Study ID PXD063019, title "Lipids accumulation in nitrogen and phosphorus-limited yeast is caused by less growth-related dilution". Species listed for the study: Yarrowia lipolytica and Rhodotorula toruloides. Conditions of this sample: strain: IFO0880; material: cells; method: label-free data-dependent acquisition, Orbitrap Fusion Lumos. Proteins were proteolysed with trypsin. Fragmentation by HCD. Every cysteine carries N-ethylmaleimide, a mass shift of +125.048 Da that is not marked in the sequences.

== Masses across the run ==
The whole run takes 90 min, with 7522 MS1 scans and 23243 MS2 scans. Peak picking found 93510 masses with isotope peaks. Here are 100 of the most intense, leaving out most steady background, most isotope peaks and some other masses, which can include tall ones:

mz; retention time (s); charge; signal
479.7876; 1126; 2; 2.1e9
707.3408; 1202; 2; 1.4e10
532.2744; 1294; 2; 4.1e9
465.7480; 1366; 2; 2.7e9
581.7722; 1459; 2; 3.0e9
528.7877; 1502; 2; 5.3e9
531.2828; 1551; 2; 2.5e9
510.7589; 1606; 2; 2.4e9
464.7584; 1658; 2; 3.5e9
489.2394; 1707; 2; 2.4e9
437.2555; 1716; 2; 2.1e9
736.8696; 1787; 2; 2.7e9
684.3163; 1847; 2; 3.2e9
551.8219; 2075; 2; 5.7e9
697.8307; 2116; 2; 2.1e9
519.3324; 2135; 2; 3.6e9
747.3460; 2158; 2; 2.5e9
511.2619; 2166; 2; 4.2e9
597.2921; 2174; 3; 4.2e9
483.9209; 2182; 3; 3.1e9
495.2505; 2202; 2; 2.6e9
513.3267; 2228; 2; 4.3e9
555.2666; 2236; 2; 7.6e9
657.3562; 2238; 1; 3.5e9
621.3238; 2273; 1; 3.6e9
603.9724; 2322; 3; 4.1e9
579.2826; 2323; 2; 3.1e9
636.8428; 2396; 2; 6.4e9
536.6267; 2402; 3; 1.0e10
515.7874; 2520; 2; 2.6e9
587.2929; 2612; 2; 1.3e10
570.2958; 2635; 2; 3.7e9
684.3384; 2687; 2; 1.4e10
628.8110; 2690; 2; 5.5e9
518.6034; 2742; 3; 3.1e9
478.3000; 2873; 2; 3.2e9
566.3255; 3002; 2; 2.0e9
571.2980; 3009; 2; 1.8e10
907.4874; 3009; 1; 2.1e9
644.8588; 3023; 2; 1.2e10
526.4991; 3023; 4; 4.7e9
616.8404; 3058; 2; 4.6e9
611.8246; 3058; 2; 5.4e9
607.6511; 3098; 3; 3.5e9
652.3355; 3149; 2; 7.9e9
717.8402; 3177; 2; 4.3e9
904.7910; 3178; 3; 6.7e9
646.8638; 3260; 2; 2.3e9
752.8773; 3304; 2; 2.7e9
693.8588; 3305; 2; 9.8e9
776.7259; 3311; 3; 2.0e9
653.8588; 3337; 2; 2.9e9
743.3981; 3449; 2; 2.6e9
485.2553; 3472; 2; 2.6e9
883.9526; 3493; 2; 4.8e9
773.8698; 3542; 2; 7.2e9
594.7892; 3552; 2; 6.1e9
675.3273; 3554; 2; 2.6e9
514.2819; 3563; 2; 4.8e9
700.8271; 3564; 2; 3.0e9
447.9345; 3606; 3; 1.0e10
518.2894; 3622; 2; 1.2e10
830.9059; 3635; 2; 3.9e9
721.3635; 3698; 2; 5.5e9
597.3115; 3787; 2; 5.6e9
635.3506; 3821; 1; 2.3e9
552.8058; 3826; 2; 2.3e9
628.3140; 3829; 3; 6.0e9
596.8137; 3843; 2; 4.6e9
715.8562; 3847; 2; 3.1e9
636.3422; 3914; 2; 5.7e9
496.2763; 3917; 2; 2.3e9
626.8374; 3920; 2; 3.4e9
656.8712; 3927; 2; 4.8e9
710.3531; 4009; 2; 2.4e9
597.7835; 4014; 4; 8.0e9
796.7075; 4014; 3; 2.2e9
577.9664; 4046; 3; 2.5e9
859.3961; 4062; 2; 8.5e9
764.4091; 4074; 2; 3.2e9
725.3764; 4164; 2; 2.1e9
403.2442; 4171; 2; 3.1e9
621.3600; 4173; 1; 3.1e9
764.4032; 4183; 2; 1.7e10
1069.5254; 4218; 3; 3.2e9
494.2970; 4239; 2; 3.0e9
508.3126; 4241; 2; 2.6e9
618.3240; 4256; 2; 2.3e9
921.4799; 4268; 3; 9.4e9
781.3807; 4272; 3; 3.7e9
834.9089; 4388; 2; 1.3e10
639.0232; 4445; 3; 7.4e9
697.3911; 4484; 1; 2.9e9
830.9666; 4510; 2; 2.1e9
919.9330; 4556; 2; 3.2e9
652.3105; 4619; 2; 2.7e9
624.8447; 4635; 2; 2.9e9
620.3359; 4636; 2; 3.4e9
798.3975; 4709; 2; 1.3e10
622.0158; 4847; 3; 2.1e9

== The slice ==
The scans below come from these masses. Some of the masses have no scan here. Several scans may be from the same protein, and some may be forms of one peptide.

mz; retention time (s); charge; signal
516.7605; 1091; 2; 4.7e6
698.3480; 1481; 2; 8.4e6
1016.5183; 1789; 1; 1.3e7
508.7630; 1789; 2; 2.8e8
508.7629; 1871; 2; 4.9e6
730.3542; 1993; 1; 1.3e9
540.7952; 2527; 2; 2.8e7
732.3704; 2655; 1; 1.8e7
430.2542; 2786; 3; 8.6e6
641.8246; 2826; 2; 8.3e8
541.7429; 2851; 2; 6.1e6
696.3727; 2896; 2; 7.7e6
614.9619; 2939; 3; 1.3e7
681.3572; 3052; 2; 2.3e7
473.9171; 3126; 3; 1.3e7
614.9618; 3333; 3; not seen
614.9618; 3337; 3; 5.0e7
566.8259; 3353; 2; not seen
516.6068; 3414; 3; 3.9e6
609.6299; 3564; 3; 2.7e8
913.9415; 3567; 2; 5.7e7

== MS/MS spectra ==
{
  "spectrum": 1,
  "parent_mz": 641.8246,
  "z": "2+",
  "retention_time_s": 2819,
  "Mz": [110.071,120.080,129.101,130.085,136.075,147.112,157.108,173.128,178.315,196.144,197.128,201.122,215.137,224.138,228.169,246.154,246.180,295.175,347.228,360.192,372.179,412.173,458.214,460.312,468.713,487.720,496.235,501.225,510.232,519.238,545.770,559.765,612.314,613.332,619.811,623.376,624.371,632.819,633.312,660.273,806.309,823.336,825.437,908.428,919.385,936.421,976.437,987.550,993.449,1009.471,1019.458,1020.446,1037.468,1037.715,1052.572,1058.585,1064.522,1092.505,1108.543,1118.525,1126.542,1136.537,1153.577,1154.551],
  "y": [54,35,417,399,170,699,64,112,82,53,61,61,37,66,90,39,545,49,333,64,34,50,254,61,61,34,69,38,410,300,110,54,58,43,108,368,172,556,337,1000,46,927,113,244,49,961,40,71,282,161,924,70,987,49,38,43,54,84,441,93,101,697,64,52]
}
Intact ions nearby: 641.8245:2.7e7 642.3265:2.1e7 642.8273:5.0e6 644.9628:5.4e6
What it could be:
- RWDSDYLTVK: confident
Source protein: FGENESH: predicted gene_1.392 protein (FGENESH: predicted gene_1.392, A0A0K3CBL4)
Fragment assignments: 129.101 y1-H2O; 130.085 y1-NH3; 136.075 imm. Y; 147.112 y1; 173.128 int TV-CO; 197.128 int LT-H2O; 201.122 int TV; 215.137 int LT; 228.169 y2-H2O; 246.180 y2; 347.228 y3; 412.173 b6++; 458.214 b3; 460.312 y4; 468.713 b7++; 510.232 b8-H2O++; 519.238 b8++; 559.765 b9-H2O++; 623.376 y5; 632.819 p-H2O++; 633.312 p-NH3++; 660.273 b5; 806.309 b6-NH3; 823.336 b6; 825.437 y7; 908.428 a7; 936.421 b7; 1009.471 a8; 1019.458 b8-H2O; 1020.446 b8-NH3; 1037.468 b8; 1108.543 a9; 1118.525 b9-H2O; 1126.542 y9; 1136.537 b9

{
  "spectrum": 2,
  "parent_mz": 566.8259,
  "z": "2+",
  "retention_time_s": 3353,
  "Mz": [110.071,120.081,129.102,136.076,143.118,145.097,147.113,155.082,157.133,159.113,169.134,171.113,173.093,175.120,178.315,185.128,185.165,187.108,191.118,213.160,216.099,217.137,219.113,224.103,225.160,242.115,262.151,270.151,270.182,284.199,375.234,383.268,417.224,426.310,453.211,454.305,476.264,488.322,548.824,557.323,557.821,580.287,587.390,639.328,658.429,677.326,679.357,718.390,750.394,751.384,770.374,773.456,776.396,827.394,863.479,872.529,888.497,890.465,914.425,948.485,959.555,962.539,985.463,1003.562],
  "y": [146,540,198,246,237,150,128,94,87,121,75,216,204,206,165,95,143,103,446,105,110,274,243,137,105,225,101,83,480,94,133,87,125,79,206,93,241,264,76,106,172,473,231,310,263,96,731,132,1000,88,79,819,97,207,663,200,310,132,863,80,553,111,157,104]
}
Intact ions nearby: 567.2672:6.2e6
What it could be:
- GLVLAVYQNR: confident
Source protein: FGENESH: predicted gene_1.392 protein (FGENESH: predicted gene_1.392, A0A0K3CBL4)
Fragment assignments: 136.076 imm. Y; 143.118 a2; 171.113 b2; 175.120 y1; 270.182 b3; 284.199 int VLA; 383.268 b4; 417.224 y3; 426.310 a5; 454.305 b5; 557.821 p-H2O++; 580.287 y4; 679.357 y5; 750.394 y6; 863.479 y7; 962.539 y8

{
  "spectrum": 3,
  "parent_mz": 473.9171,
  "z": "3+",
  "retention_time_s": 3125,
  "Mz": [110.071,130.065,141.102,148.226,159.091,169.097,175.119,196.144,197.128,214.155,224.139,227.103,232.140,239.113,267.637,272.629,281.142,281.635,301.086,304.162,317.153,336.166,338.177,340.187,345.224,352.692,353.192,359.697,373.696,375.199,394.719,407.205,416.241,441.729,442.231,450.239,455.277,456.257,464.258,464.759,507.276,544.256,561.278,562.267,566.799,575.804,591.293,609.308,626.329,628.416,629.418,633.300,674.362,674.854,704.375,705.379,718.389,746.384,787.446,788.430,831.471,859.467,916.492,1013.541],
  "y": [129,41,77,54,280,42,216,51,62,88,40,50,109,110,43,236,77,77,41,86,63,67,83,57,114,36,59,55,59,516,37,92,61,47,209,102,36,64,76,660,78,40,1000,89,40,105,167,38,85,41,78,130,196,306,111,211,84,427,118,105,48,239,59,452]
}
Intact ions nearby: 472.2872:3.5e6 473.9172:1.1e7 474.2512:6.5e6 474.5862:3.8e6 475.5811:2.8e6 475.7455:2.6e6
What it could be:
- APTHPELLWAQ[Deamidated]R: confident
Source protein: RHTO0S03e07624g1_1 (RHTO0S_03e07624g, A0A061AL15)
Fragment assignments: 110.071 imm. H; 141.102 a2; 159.091 imm. W; 169.097 b2; 175.119 y1; 227.103 int PE; 239.113 int TH; 272.629 y4-NH3++; 281.142 y4++; 304.162 y2; 317.153 b6++; 336.166 int PTH; 340.187 int PEL; 373.696 b7++; 375.199 y3; 407.205 b4; 450.239 y7-NH3++; 507.276 y8++; 544.256 y4-NH3; 561.278 y4; 566.799 y9-H2O++; 575.804 y9++; 626.329 y10++; 633.300 b6; 674.362 y5; 674.854 y11++; 718.389 a7; 746.384 b7; 787.446 y6; 831.471 a8; 859.467 b8; 916.492 y7; 1013.541 y8

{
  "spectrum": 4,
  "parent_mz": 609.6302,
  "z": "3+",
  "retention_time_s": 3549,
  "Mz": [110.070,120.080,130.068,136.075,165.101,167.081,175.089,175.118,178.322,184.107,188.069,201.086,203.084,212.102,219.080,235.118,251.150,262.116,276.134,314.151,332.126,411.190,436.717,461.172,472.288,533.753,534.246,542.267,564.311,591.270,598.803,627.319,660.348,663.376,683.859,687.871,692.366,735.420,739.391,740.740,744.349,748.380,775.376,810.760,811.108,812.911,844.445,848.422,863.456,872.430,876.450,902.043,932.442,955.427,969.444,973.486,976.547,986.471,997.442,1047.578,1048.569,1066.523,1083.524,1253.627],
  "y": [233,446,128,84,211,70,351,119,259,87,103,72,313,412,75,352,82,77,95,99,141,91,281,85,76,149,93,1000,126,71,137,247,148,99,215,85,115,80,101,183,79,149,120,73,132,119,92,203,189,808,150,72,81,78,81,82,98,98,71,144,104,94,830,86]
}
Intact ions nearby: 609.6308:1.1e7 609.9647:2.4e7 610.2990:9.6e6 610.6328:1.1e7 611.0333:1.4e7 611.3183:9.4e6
What it could be:
- MAEELGLPNPDEMRPK: confident
Source protein: BY PROTMAP: gi|472588383|gb|EMS25855.1| zinc finger, C2H2-type domain containing protein [Rhodosporidium toruloides NP11] gi|647396175|emb|CDR38198.1| RHTO0S03e05622g1_1 [Rhodosporidium toruloides] (FGENESH: predicted gene_1.638, A0A0K3C855)
Fragment assignments: 175.089 a2; 184.107 int PN-CO; 201.086 int AE; 203.084 b2; 212.102 int PN; 332.126 b3; 436.717 y7++; 461.172 b4; 533.753 y9-NH3++; 542.267 y9++; 598.803 y10++; 627.319 y11++; 660.348 y5; 683.859 y12++; 748.380 y13++; 775.376 y6; 812.911 y14++; 848.422 y15++; 872.430 y7; 969.444 y8-NH3; 986.471 y8; 1083.524 y9; 1253.627 y11
Probable second peptide in the scan: FQPHTPNPATRPQNVGIHAIEVYSPLR/5 at m/z 608.72, with 175.118 y1; 276.134 b2; 472.288 y4; 863.456 y7; 976.547 y8; 1047.578 y9

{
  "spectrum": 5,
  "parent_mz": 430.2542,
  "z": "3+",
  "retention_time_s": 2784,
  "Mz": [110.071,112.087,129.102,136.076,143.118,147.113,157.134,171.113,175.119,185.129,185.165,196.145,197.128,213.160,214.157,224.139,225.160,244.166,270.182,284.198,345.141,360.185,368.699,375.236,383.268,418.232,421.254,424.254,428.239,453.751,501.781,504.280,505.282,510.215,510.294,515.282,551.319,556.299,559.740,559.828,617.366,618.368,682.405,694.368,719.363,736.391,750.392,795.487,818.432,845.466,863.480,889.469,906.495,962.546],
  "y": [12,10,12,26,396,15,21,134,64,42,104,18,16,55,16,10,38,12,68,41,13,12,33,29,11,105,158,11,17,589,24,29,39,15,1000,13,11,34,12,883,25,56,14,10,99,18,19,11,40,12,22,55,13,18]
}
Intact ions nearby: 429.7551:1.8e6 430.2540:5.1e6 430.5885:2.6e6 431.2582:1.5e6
Against scan 2, the neutral mass is about 156.10 Da heavier. Recurring here: that scan's b2, b3, b4 and y1. Shifted by that mass: scan 2's y4 to 736.391 (y5 here), y6 to 906.495 (y7 here).
What it could be:
- GLVLAVYQNRR: confident
Source protein: FGENESH: predicted gene_1.392 protein (FGENESH: predicted gene_1.392, A0A0K3CBL4)
Fragment assignments: 112.087 imm. R-NH3; 136.076 imm. Y; 143.118 a2; 157.134 int LA-CO; 171.113 b2; 175.119 y1; 185.129 int LA; 185.165 int LV-CO; 213.160 int LV; 270.182 b3; 284.198 int VLA; 360.185 y5-NH3++; 368.699 y5++; 383.268 b4; 418.232 y6++; 424.254 p-H2O+++; 428.239 y3-NH3; 453.751 y7++; 501.781 y8-NH3++; 510.294 y8++; 551.319 y9-NH3++; 556.299 y4-NH3; 559.828 y9++; 719.363 y5-NH3; 736.391 y5; 818.432 y6-NH3; 889.469 y7-NH3; 906.495 y7

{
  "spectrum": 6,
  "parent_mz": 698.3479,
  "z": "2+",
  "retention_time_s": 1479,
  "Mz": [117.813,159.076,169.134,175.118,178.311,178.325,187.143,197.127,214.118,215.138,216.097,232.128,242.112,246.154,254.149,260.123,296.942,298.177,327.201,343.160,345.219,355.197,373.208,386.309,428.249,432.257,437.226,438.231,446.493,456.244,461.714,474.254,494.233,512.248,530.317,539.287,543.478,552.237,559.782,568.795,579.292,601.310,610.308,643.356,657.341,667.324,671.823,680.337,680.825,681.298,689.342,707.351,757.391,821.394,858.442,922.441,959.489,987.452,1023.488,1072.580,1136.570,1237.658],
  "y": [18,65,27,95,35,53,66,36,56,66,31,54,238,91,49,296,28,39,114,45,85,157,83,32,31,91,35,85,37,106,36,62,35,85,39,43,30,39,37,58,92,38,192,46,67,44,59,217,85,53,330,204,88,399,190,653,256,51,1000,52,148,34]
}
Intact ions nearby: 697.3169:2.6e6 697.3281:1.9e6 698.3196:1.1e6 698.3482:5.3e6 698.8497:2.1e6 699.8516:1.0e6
What it could be:
- TGTLTTNQM[Oxidation]SVAR: confident
Source protein: Calcium-transporting ATPase (AAT19DRAFT_15156, A0A2T0A6F2)
Fragment assignments: 159.076 b2; 175.118 y1; 187.143 int TL-CO; 197.127 int TL-H2O; 215.138 int TL; 216.097 int TN; 232.128 a3; 242.112 b3-H2O; 246.154 y2; 260.123 b3; 355.197 b4-H2O; 373.208 b4; 432.257 y4; 456.244 b5-H2O; 474.254 b5; 512.248 y9++; 559.782 y10-H2O++; 568.795 y10++; 579.292 y5; 610.308 y11-H2O++; 643.356 y6-CH4SO; 689.342 b7; 707.351 y6; 757.391 y7-CH4SO; 821.394 y7; 858.442 y8-CH4SO; 922.441 y8; 959.489 y9-CH4SO; 1023.488 y9; 1072.580 y10-CH4SO; 1136.570 y10

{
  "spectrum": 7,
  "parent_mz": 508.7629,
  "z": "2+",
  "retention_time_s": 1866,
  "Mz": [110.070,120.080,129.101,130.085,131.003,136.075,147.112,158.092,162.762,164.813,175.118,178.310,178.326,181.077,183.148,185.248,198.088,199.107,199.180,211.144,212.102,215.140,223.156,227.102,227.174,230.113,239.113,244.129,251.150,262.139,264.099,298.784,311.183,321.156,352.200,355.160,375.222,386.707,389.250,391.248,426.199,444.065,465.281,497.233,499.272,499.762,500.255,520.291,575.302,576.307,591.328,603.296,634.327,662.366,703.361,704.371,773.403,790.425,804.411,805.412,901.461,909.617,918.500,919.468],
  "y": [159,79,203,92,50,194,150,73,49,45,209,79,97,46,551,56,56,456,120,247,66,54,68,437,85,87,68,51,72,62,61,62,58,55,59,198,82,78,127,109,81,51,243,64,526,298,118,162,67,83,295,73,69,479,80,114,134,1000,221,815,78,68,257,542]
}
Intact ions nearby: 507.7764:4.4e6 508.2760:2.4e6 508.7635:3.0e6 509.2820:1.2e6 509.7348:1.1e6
What it could be:
- PEQAAMTIR: confident
Source protein: FGENESH: predicted gene_1.392 protein (FGENESH: predicted gene_1.392, A0A0K3CBL4)
Fragment assignments: 158.092 y1-NH3; 175.118 y1; 199.107 a2; 215.140 int TI; 227.102 b2; 355.160 b3; 386.707 y7-H2O++; 389.250 y3; 426.199 b4; 497.233 b5; 499.762 p-H2O++; 500.255 p-NH3++; 520.291 y4; 591.328 y5; 662.366 y6; 773.403 y7-NH3; 790.425 y7; 901.461 y8-H2O; 919.468 y8

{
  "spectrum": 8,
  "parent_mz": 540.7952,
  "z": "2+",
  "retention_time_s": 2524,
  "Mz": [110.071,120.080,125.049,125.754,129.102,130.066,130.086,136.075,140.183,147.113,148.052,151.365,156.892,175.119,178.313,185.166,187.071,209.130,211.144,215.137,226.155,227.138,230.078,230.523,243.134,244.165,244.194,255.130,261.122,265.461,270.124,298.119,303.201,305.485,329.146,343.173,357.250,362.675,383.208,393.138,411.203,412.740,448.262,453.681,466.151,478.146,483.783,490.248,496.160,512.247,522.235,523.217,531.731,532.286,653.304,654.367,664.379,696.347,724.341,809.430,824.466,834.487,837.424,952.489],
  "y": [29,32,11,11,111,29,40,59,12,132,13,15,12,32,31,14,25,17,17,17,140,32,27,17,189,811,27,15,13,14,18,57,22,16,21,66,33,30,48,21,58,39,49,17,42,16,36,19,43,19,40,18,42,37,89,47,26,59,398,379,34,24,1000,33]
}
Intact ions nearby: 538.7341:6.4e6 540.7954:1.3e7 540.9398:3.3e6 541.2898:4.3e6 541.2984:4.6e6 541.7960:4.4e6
What it could be:
- RADFYALPK: confident
Source protein: carnosine N-methyltransferase (RHTO0S_05e08262g, A0A061ATG2)
Fragment assignments: 120.080 imm. F; 129.102 y1-H2O; 130.086 y1-NH3; 136.075 imm. Y; 147.113 y1; 187.071 int AD; 211.144 int LP; 226.155 y2-H2O; 227.138 y2-NH3; 244.165 y2; 343.173 b3; 357.250 y3; 362.675 b6++; 532.286 p-NH3++; 653.304 b5; 696.347 a6; 724.341 b6; 809.430 a7; 837.424 b7

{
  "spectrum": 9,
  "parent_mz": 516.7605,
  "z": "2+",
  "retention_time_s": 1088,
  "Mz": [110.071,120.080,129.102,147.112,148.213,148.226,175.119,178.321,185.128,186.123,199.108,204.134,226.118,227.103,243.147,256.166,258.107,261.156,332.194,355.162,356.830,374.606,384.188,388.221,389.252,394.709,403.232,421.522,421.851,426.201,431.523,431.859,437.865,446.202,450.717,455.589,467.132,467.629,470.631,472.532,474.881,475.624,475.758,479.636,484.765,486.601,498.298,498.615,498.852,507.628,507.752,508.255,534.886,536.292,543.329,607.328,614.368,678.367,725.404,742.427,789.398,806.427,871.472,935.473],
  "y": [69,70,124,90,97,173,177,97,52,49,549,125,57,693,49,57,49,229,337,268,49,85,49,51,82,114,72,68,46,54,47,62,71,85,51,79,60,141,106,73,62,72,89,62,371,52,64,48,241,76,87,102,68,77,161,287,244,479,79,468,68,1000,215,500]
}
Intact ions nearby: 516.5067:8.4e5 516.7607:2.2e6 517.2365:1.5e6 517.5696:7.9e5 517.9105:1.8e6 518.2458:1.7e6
Relative to scan 7, the neutral mass is about 16.00 Da heavier. Recurring here: that scan's b2, b3, b4, y1 and y3. Moved by the same mass: that scan's y4 to 536.292, y5 to 607.328, y6 to 678.367, y7 to 806.427, y8 to 935.473.
What it could be:
- PEQAAM[Oxidation]TIR: confident
Source protein: FGENESH: predicted gene_1.392 protein (FGENESH: predicted gene_1.392, A0A0K3CBL4)
Fragment assignments: 175.119 y1; 199.108 a2; 227.103 b2; 355.162 b3; 389.252 y3; 394.709 y7-H2O++; 426.201 b4; 484.765 p-CH4SO++; 507.752 p-H2O++; 508.255 p-NH3++; 536.292 y4; 543.329 y5-CH4SO; 607.328 y5; 614.368 y6-CH4SO; 678.367 y6; 742.427 y7-CH4SO; 789.398 y7-NH3; 806.427 y7; 871.472 y8-CH4SO; 935.473 y8

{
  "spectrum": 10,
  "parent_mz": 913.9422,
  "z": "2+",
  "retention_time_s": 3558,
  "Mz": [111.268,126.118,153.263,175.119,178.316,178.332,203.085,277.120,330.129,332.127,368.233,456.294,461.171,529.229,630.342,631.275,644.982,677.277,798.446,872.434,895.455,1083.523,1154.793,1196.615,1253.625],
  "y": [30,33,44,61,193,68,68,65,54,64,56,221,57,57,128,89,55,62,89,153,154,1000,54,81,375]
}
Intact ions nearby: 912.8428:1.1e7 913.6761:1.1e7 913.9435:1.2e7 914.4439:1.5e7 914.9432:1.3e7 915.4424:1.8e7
Same neutral mass as scan 4, in a different charge state and at about the same time. Shared peaks include scan 4's b2, b3, b4, y7, y9 and y11.
What it could be:
- MAEELGLPNPDEMRPK: fairly confident
Source protein: BY PROTMAP: gi|472588383|gb|EMS25855.1| zinc finger, C2H2-type domain containing protein [Rhodosporidium toruloides NP11] gi|647396175|emb|CDR38198.1| RHTO0S03e05622g1_1 [Rhodosporidium toruloides] (FGENESH: predicted gene_1.638, A0A0K3C855)
Fragment assignments: 203.085 b2; 330.129 int AEE; 332.127 b3; 461.171 b4; 631.275 b6; 872.434 y7; 1083.523 y9; 1196.615 y10; 1253.625 y11

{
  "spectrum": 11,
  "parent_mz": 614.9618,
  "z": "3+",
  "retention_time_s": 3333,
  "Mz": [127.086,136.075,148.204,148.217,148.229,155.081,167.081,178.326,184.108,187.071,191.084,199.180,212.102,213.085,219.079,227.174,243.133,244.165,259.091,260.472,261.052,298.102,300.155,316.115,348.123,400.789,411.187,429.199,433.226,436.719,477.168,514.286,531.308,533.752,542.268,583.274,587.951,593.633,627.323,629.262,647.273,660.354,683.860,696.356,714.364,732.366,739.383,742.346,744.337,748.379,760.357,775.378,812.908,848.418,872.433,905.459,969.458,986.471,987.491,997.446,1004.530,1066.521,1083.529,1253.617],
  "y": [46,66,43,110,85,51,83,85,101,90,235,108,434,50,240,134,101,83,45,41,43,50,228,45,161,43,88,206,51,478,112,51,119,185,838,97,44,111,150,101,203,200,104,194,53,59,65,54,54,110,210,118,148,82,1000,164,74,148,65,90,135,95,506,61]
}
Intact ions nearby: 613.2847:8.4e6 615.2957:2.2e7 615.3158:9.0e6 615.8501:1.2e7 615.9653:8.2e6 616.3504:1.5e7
Compared with scan 10, this peptide measures about 15.99 Da heavier. Shared peaks include scan 10's y7, y9 and y11. Shifted by that mass: scan 10's b2 to 219.079, b3 to 348.123, b4 to 477.168, b6 to 647.273.
What it could be:
- M[Oxidation]AEELGLPNPDEMRPK: confident
Source protein: BY PROTMAP: gi|472588383|gb|EMS25855.1| zinc finger, C2H2-type domain containing protein [Rhodosporidium toruloides NP11] gi|647396175|emb|CDR38198.1| RHTO0S03e05622g1_1 [Rhodosporidium toruloides] (FGENESH: predicted gene_1.638, A0A0K3C855)
Fragment assignments: 155.081 b2-CH4SO; 184.108 int PN-CO; 191.084 a2; 212.102 int PN; 219.079 b2; 243.133 int EL; 244.165 y2; 259.091 int EE; 300.155 int ELG; 348.123 b3; 429.199 int EELG; 436.719 y7++; 477.168 b4; 514.286 y4-NH3; 531.308 y4; 533.752 y9-NH3++; 542.268 y9++; 583.274 b6-CH4SO; 593.633 p-CH4SO+++; 627.323 y11++; 629.262 b6-H2O; 647.273 b6; 660.354 y5; 683.860 y12++; 696.356 b7-CH4SO; 732.366 a7; 739.383 y13-H2O++; 742.346 b7-H2O; 748.379 y13++; 760.357 b7; 775.378 y6; 812.908 y14++; 848.418 y15++; 872.433 y7; 969.458 y8-NH3; 986.471 y8; 1083.529 y9; 1253.617 y11

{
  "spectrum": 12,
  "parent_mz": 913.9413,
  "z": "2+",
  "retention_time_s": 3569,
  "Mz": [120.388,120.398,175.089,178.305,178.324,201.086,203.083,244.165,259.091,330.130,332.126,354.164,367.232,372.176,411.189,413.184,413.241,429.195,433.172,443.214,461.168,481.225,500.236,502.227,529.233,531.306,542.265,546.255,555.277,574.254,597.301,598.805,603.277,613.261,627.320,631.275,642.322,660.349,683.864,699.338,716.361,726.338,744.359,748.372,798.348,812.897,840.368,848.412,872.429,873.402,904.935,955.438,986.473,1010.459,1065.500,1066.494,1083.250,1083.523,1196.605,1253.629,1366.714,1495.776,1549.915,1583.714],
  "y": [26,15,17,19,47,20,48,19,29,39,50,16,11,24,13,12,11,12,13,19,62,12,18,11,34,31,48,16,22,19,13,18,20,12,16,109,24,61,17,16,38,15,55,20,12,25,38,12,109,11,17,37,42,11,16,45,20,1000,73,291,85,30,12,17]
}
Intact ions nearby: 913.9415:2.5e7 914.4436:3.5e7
Same neutral mass as scan 4, in a different charge state and at about the same time. The peaks in common include that scan's y9, y9++, y10++, y11, y11++, y12++, y14++ and y15++.
What it could be:
- MAEELGLPNPDEMRPK: confident
Source protein: BY PROTMAP: gi|472588383|gb|EMS25855.1| zinc finger, C2H2-type domain containing protein [Rhodosporidium toruloides NP11] gi|647396175|emb|CDR38198.1| RHTO0S03e05622g1_1 [Rhodosporidium toruloides] (FGENESH: predicted gene_1.638, A0A0K3C855)
Fragment assignments: 175.089 a2; 201.086 int AE; 203.083 b2; 244.165 y2; 259.091 int EE; 330.130 int AEE; 332.126 b3; 354.164 int EEL-H2O; 372.176 int EEL; 413.241 int ELGL; 429.195 int EELG; 433.172 a4; 443.214 int AEEL; 461.168 b4; 531.306 y4; 542.265 y9++; 546.255 a5; 574.254 b5; 598.805 y10++; 603.277 a6; 613.261 b6-H2O; 627.320 y11++; 631.275 b6; 660.349 y5; 683.864 y12++; 716.361 a7; 744.359 b7; 812.897 y14++; 848.412 y15++; 872.429 y7; 904.935 p-H2O++; 986.473 y8; 1066.494 y9-NH3; 1083.523 y9; 1196.605 y10; 1253.629 y11; 1366.714 y12; 1583.714 b14

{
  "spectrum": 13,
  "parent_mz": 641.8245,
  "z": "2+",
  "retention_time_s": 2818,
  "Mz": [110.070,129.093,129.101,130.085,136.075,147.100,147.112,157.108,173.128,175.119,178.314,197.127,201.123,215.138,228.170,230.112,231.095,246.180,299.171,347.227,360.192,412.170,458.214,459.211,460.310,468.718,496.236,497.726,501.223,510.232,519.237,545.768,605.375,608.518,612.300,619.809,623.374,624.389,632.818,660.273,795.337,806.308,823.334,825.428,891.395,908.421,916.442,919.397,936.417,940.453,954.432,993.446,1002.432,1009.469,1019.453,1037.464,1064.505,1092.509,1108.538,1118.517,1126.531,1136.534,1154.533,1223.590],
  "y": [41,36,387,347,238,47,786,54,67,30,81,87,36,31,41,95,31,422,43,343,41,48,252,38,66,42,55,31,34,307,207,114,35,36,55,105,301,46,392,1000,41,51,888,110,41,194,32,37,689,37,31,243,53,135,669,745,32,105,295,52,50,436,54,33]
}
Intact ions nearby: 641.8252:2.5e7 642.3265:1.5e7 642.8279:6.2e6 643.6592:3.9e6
Same precursor as scan 1 and at about the same time. Recurring here: scan 1's b9, y1, y2, y3, y4, y5, y7 and y9.
What it could be:
- RWDSDYLTVK: confident
Source protein: FGENESH: predicted gene_1.392 protein (FGENESH: predicted gene_1.392, A0A0K3CBL4)
Fragment assignments: 129.101 y1-H2O; 130.085 y1-NH3; 136.075 imm. Y; 147.112 y1; 173.128 int TV-CO; 197.127 int LT-H2O; 201.123 int TV; 215.138 int LT; 228.170 y2-H2O; 246.180 y2; 347.227 y3; 412.170 b6++; 458.214 b3; 460.310 y4; 468.718 b7++; 510.232 b8-H2O++; 519.237 b8++; 623.374 y5; 632.818 p-H2O++; 660.273 b5; 795.337 a6; 806.308 b6-NH3; 823.334 b6; 825.428 y7; 908.421 a7; 919.397 b7-NH3; 936.417 b7; 940.453 y8; 1009.469 a8; 1019.453 b8-H2O; 1037.464 b8; 1108.538 y9-H2O; 1118.517 b9-H2O; 1126.531 y9; 1136.534 b9

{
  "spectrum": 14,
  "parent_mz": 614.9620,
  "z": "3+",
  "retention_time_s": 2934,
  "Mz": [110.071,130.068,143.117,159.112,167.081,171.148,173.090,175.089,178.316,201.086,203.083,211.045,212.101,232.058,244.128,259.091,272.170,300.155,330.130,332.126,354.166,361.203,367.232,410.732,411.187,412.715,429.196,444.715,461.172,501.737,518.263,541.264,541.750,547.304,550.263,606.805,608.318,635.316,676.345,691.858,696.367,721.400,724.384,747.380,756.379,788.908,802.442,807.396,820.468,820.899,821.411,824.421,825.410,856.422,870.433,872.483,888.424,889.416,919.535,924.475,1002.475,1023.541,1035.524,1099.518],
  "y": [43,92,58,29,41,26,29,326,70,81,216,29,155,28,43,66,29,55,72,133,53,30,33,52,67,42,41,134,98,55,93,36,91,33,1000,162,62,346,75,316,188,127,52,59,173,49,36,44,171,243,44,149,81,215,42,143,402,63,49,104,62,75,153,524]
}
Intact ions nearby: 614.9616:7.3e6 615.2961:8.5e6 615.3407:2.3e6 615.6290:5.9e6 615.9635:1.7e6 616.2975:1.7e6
Relative to scan 10, the neutral mass is about 15.99 Da heavier. Shared peaks include that scan's b2, b3 and b4. Moved by the same mass: scan 10's y7 to 888.424, y9 to 1099.518.
What it could be:
- MAEELGLPNPDEM[Oxidation]RPK: confident
Source protein: BY PROTMAP: gi|472588383|gb|EMS25855.1| zinc finger, C2H2-type domain containing protein [Rhodosporidium toruloides NP11] gi|647396175|emb|CDR38198.1| RHTO0S03e05622g1_1 [Rhodosporidium toruloides] (FGENESH: predicted gene_1.638, A0A0K3C855)
Fragment assignments: 173.090 int AE-CO; 175.089 a2; 201.086 int AE; 203.083 b2; 212.101 int PN; 259.091 int EE; 300.155 int ELG; 330.130 int AEE; 332.126 b3; 412.715 y7-CH4SO++; 429.196 int EELG; 444.715 y7++; 461.172 b4; 501.737 y8++; 518.263 y9-CH4SO++; 541.750 y9-NH3++; 547.304 y4; 550.263 y9++; 606.805 y10++; 635.316 y11++; 676.345 y5; 691.858 y12++; 724.384 y13-CH4SO++; 747.380 y13-H2O++; 756.379 y13++; 820.899 y14++; 824.421 y7-CH4SO; 856.422 y15++; 888.424 y7; 1002.475 y8; 1035.524 y9-CH4SO; 1099.518 y9

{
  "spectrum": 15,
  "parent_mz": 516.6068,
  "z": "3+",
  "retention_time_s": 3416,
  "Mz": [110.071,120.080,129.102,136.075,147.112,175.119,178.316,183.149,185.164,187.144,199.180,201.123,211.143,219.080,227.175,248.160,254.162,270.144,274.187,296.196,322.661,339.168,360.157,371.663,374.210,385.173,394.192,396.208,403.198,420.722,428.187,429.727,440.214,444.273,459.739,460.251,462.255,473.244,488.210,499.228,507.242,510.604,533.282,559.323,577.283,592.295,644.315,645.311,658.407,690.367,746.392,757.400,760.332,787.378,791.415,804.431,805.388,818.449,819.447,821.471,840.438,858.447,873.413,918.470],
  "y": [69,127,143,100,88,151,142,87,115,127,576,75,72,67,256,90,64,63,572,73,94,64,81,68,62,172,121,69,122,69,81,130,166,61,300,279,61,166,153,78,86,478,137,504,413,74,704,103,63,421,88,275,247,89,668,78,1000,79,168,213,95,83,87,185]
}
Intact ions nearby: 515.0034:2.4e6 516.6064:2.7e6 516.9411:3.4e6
What it could be:
- RPFDQLTIDDVTK: confident
Source protein: ATP synthase subunit d, mitochondrial (AAT19DRAFT_14912, A0A2T0A9B8)
Fragment assignments: 120.080 imm. F; 129.102 y1-H2O; 147.112 y1; 248.160 y2; 254.162 b2; 322.661 b5++; 360.157 int PFD; 396.208 y7++; 420.722 b7-H2O++; 429.727 b7++; 462.255 y4; 499.228 b4-NH3; 510.604 p-H2O+++; 577.283 y5; 592.295 b10-H2O++; 644.315 b5; 690.367 y6; 757.400 b6; 791.415 y7; 840.438 b7-H2O; 858.447 b7

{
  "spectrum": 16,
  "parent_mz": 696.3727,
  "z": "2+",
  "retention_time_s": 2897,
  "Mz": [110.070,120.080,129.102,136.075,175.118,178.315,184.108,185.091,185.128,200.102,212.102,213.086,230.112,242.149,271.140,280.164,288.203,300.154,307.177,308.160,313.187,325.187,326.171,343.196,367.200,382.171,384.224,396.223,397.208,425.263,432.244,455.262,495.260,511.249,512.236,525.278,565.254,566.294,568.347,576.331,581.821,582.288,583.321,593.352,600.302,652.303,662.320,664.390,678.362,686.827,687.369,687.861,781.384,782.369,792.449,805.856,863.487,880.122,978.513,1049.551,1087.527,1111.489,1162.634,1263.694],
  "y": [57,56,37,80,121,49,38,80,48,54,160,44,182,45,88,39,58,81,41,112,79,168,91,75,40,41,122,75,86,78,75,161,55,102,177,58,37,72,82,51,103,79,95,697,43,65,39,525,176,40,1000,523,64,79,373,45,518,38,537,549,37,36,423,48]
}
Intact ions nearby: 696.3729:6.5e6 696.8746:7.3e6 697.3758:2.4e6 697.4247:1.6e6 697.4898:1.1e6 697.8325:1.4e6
What it could be:
- QTLADLSAFRNR: confident
Source protein: ATP synthase subunit d, mitochondrial (AAT19DRAFT_14912, A0A2T0A9B8)
Fragment assignments: 120.080 imm. F; 175.118 y1; 185.128 int LA; 212.102 b2-H2O; 213.086 b2-NH3; 230.112 b2; 300.154 int LAD; 325.187 b3-H2O; 326.171 b3-NH3; 343.196 b3; 396.223 b4-H2O; 397.208 b4-NH3; 432.244 y7++; 511.249 b5-H2O; 512.236 b5-NH3; 525.278 y9++; 581.821 y10++; 687.369 p-H2O++; 687.861 p-NH3++; 863.487 y7; 978.513 y8; 1049.551 y9; 1162.634 y10; 1263.694 y11

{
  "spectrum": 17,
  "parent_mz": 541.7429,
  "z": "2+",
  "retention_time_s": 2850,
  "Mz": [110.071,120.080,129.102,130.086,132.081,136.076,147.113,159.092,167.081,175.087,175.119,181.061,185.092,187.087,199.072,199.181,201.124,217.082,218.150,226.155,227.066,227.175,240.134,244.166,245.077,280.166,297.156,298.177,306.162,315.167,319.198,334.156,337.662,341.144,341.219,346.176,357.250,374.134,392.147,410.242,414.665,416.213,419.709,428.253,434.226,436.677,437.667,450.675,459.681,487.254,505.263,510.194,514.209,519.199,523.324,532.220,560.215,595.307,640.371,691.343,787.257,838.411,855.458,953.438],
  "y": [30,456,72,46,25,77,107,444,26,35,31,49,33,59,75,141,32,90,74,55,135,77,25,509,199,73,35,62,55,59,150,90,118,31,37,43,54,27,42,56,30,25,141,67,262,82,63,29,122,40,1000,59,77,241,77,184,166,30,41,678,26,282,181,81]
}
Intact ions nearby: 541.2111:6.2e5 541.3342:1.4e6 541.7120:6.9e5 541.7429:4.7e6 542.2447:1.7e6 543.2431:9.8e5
What it could be:
- EDFWADTAK: confident
Source protein: DNA replication regulator SLD2 (FGENESH: predicted gene_6.89, A0A0K3CJE9)
Fragment assignments: 120.080 imm. F; 129.102 y1-H2O; 130.086 y1-NH3; 147.113 y1; 159.092 imm. W; 201.124 y2-NH3; 217.082 a2; 218.150 y2; 227.066 b2-H2O; 245.077 b2; 306.162 int FW-CO; 319.198 y3; 334.156 int FW; 337.662 y6-NH3++; 346.176 y6++; 374.134 b3-H2O; 392.147 b3; 416.213 y4-H2O; 419.709 y7++; 434.226 y4; 487.254 y5-H2O; 505.263 y5; 560.215 b4-H2O; 691.343 y6; 838.411 y7; 953.438 y8

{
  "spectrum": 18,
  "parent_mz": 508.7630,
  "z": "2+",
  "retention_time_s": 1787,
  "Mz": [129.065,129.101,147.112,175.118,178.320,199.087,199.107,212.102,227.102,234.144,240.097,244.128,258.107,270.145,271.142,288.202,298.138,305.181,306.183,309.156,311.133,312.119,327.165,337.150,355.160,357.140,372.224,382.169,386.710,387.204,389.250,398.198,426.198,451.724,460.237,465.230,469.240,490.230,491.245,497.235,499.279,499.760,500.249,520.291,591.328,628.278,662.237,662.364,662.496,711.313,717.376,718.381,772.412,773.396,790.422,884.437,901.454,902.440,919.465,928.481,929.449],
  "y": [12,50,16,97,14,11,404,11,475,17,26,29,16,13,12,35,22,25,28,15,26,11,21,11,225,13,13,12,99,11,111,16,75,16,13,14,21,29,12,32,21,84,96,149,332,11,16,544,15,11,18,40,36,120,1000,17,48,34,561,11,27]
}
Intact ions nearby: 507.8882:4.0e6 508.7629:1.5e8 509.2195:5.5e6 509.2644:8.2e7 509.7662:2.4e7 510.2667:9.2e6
The same precursor as scan 7. The peaks in common include scan 7's b5, y1, y3, y4, y5, y6, y7 and y8.
What it could be:
- PEQAAMTIR: confident
Source protein: FGENESH: predicted gene_1.392 protein (FGENESH: predicted gene_1.392, A0A0K3CBL4)
Fragment assignments: 175.118 y1; 199.107 a2; 227.102 b2; 240.097 int EQ-H2O; 258.107 int EQ; 288.202 y2; 327.165 a3; 337.150 b3-H2O; 355.160 b3; 372.224 y3-NH3; 386.710 y7-H2O++; 387.204 y7-NH3++; 389.250 y3; 426.198 b4; 451.724 y8-NH3++; 460.237 y8++; 469.240 a5; 497.235 b5; 499.760 p-H2O++; 500.249 p-NH3++; 520.291 y4; 591.328 y5; 628.278 b6; 662.364 y6; 711.313 b7-H2O; 772.412 y7-H2O; 773.396 y7-NH3; 790.422 y7; 901.454 y8-H2O; 902.440 y8-NH3; 919.465 y8

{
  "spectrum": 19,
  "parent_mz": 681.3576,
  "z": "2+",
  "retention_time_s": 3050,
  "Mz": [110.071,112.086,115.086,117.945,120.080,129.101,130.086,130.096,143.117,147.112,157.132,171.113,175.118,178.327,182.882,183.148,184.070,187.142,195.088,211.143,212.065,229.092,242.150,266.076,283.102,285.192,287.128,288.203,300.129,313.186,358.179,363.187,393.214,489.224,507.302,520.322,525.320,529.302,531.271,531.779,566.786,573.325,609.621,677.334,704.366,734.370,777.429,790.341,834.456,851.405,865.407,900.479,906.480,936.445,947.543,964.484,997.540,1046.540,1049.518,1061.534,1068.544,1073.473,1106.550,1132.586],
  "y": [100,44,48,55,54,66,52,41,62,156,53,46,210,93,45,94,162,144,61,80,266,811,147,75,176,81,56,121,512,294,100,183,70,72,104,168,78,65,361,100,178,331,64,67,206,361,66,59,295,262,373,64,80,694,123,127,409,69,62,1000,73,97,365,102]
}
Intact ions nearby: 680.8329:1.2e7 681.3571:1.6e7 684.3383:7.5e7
What it could be:
- AAIGIAMGSGTDVAK: confident
Source protein: Calcium-transporting ATPase (AAT19DRAFT_15156, A0A2T0A6F2)
Fragment assignments: 115.086 a2; 129.101 y1-H2O; 130.086 y1-NH3; 147.112 y1; 242.150 int AIG; 285.192 a4; 313.186 b4; 677.334 y7; 734.370 y8; 865.407 y9; 936.445 y10; 1049.518 y11; 1106.550 y12

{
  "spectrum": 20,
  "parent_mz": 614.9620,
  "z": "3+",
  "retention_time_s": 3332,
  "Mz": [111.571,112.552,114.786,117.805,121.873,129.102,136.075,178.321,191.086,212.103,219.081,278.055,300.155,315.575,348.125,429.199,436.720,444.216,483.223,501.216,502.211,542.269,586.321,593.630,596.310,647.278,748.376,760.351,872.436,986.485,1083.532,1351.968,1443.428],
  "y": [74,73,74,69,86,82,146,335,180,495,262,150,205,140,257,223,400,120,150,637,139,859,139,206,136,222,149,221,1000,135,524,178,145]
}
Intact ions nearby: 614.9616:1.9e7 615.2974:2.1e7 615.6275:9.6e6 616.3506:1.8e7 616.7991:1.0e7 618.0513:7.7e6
Same precursor as scan 11 and at about the same time. The peaks in common include scan 11's b6, b7, y7, y7++, y8, y9, y9++ and y13++.
What it could be:
- M[Oxidation]AEELGLPNPDEMRPK: fairly confident
Source protein: BY PROTMAP: gi|472588383|gb|EMS25855.1| zinc finger, C2H2-type domain containing protein [Rhodosporidium toruloides NP11] gi|647396175|emb|CDR38198.1| RHTO0S03e05622g1_1 [Rhodosporidium toruloides] (FGENESH: predicted gene_1.638, A0A0K3C855)
Fragment assignments: 129.102 y1-H2O; 191.086 a2; 212.103 int PN; 219.081 b2; 300.155 int ELG; 348.125 b3; 429.199 int EELG; 436.720 y7++; 542.269 y9++; 593.630 p-CH4SO+++; 647.278 b6; 748.376 y13++; 760.351 b7; 872.436 y7; 986.485 y8; 1083.532 y9

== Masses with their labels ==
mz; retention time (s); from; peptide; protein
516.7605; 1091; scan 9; PEQAAM[Oxidation]TIR; FGENESH: predicted gene_1.392 protein (A0A0K3CBL4)
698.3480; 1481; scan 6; TGTLTTNQM[Oxidation]SVAR; Calcium-transporting ATPase (A0A2T0A6F2)
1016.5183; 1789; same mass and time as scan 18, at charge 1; PEQAAMTIR; FGENESH: predicted gene_1.392 protein (A0A0K3CBL4)
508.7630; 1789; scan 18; PEQAAMTIR; FGENESH: predicted gene_1.392 protein (A0A0K3CBL4)
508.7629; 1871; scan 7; PEQAAMTIR; FGENESH: predicted gene_1.392 protein (A0A0K3CBL4)
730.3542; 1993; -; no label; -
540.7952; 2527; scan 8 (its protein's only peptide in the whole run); RADFYALPK; carnosine N-methyltransferase (A0A061ATG2) (rests on one peptide)
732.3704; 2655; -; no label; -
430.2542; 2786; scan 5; GLVLAVYQNRR; FGENESH: predicted gene_1.392 protein (A0A0K3CBL4)
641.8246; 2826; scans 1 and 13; RWDSDYLTVK; FGENESH: predicted gene_1.392 protein (A0A0K3CBL4)
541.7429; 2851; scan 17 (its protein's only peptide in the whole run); EDFWADTAK; DNA replication regulator SLD2 (A0A0K3CJE9) (rests on one peptide)
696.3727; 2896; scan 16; QTLADLSAFRNR; ATP synthase subunit d, mitochondrial (A0A2T0A9B8)
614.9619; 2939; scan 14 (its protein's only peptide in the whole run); MAEELGLPNPDEM[Oxidation]RPK; BY PROTMAP: gi|472588383|gb|EMS25855.1| zinc finger, C2H2-type domain containing protein [Rhodosporidium toruloides NP11] gi|647396175|emb|CDR38198.1| RHTO0S03e05622g1_1 [Rhodosporidium toruloides] (A0A0K3C855) (rests on one peptide)
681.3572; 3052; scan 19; AAIGIAMGSGTDVAK; Calcium-transporting ATPase (A0A2T0A6F2)
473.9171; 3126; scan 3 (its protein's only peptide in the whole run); APTHPELLWAQ[Deamidated]R; RHTO0S03e07624g1_1 (A0A061AL15) (rests on one peptide)
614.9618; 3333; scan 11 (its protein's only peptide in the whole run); M[Oxidation]AEELGLPNPDEMRPK; BY PROTMAP: gi|472588383|gb|EMS25855.1| zinc finger, C2H2-type domain containing protein [Rhodosporidium toruloides NP11] gi|647396175|emb|CDR38198.1| RHTO0S03e05622g1_1 [Rhodosporidium toruloides] (A0A0K3C855) (rests on one peptide)
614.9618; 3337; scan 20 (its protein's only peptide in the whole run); M[Oxidation]AEELGLPNPDEMRPK; BY PROTMAP: gi|472588383|gb|EMS25855.1| zinc finger, C2H2-type domain containing protein [Rhodosporidium toruloides NP11] gi|647396175|emb|CDR38198.1| RHTO0S03e05622g1_1 [Rhodosporidium toruloides] (A0A0K3C855) (rests on one peptide)
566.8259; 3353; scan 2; GLVLAVYQNR; FGENESH: predicted gene_1.392 protein (A0A0K3CBL4)
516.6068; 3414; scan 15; RPFDQLTIDDVTK; ATP synthase subunit d, mitochondrial (A0A2T0A9B8)
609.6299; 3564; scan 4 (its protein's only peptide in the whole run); MAEELGLPNPDEMRPK; BY PROTMAP: gi|472588383|gb|EMS25855.1| zinc finger, C2H2-type domain containing protein [Rhodosporidium toruloides NP11] gi|647396175|emb|CDR38198.1| RHTO0S03e05622g1_1 [Rhodosporidium toruloides] (A0A0K3C855) (rests on one peptide)
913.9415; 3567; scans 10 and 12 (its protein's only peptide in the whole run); MAEELGLPNPDEMRPK; BY PROTMAP: gi|472588383|gb|EMS25855.1| zinc finger, C2H2-type domain containing protein [Rhodosporidium toruloides NP11] gi|647396175|emb|CDR38198.1| RHTO0S03e05622g1_1 [Rhodosporidium toruloides] (A0A0K3C855) (rests on one peptide)

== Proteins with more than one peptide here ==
- Scans 1, 2, 5, 7, 9, 13 and 18: 4 peptides of FGENESH: predicted gene_1.392 protein (FGENESH: predicted gene_1.392, A0A0K3CBL4). These scans cover residues 147-166 and 370-378 of its 395 residues.
- Scans 6 and 19: 2 peptides of Calcium-transporting ATPase (AAT19DRAFT_15156, A0A2T0A6F2). These scans cover residues 351-363 and 707-721 of its 994 residues.
- Scans 15 and 16: 2 peptides of ATP synthase subunit d, mitochondrial (AAT19DRAFT_14912, A0A2T0A9B8). These scans cover residues 19-30 and 174-186 of its 292 residues.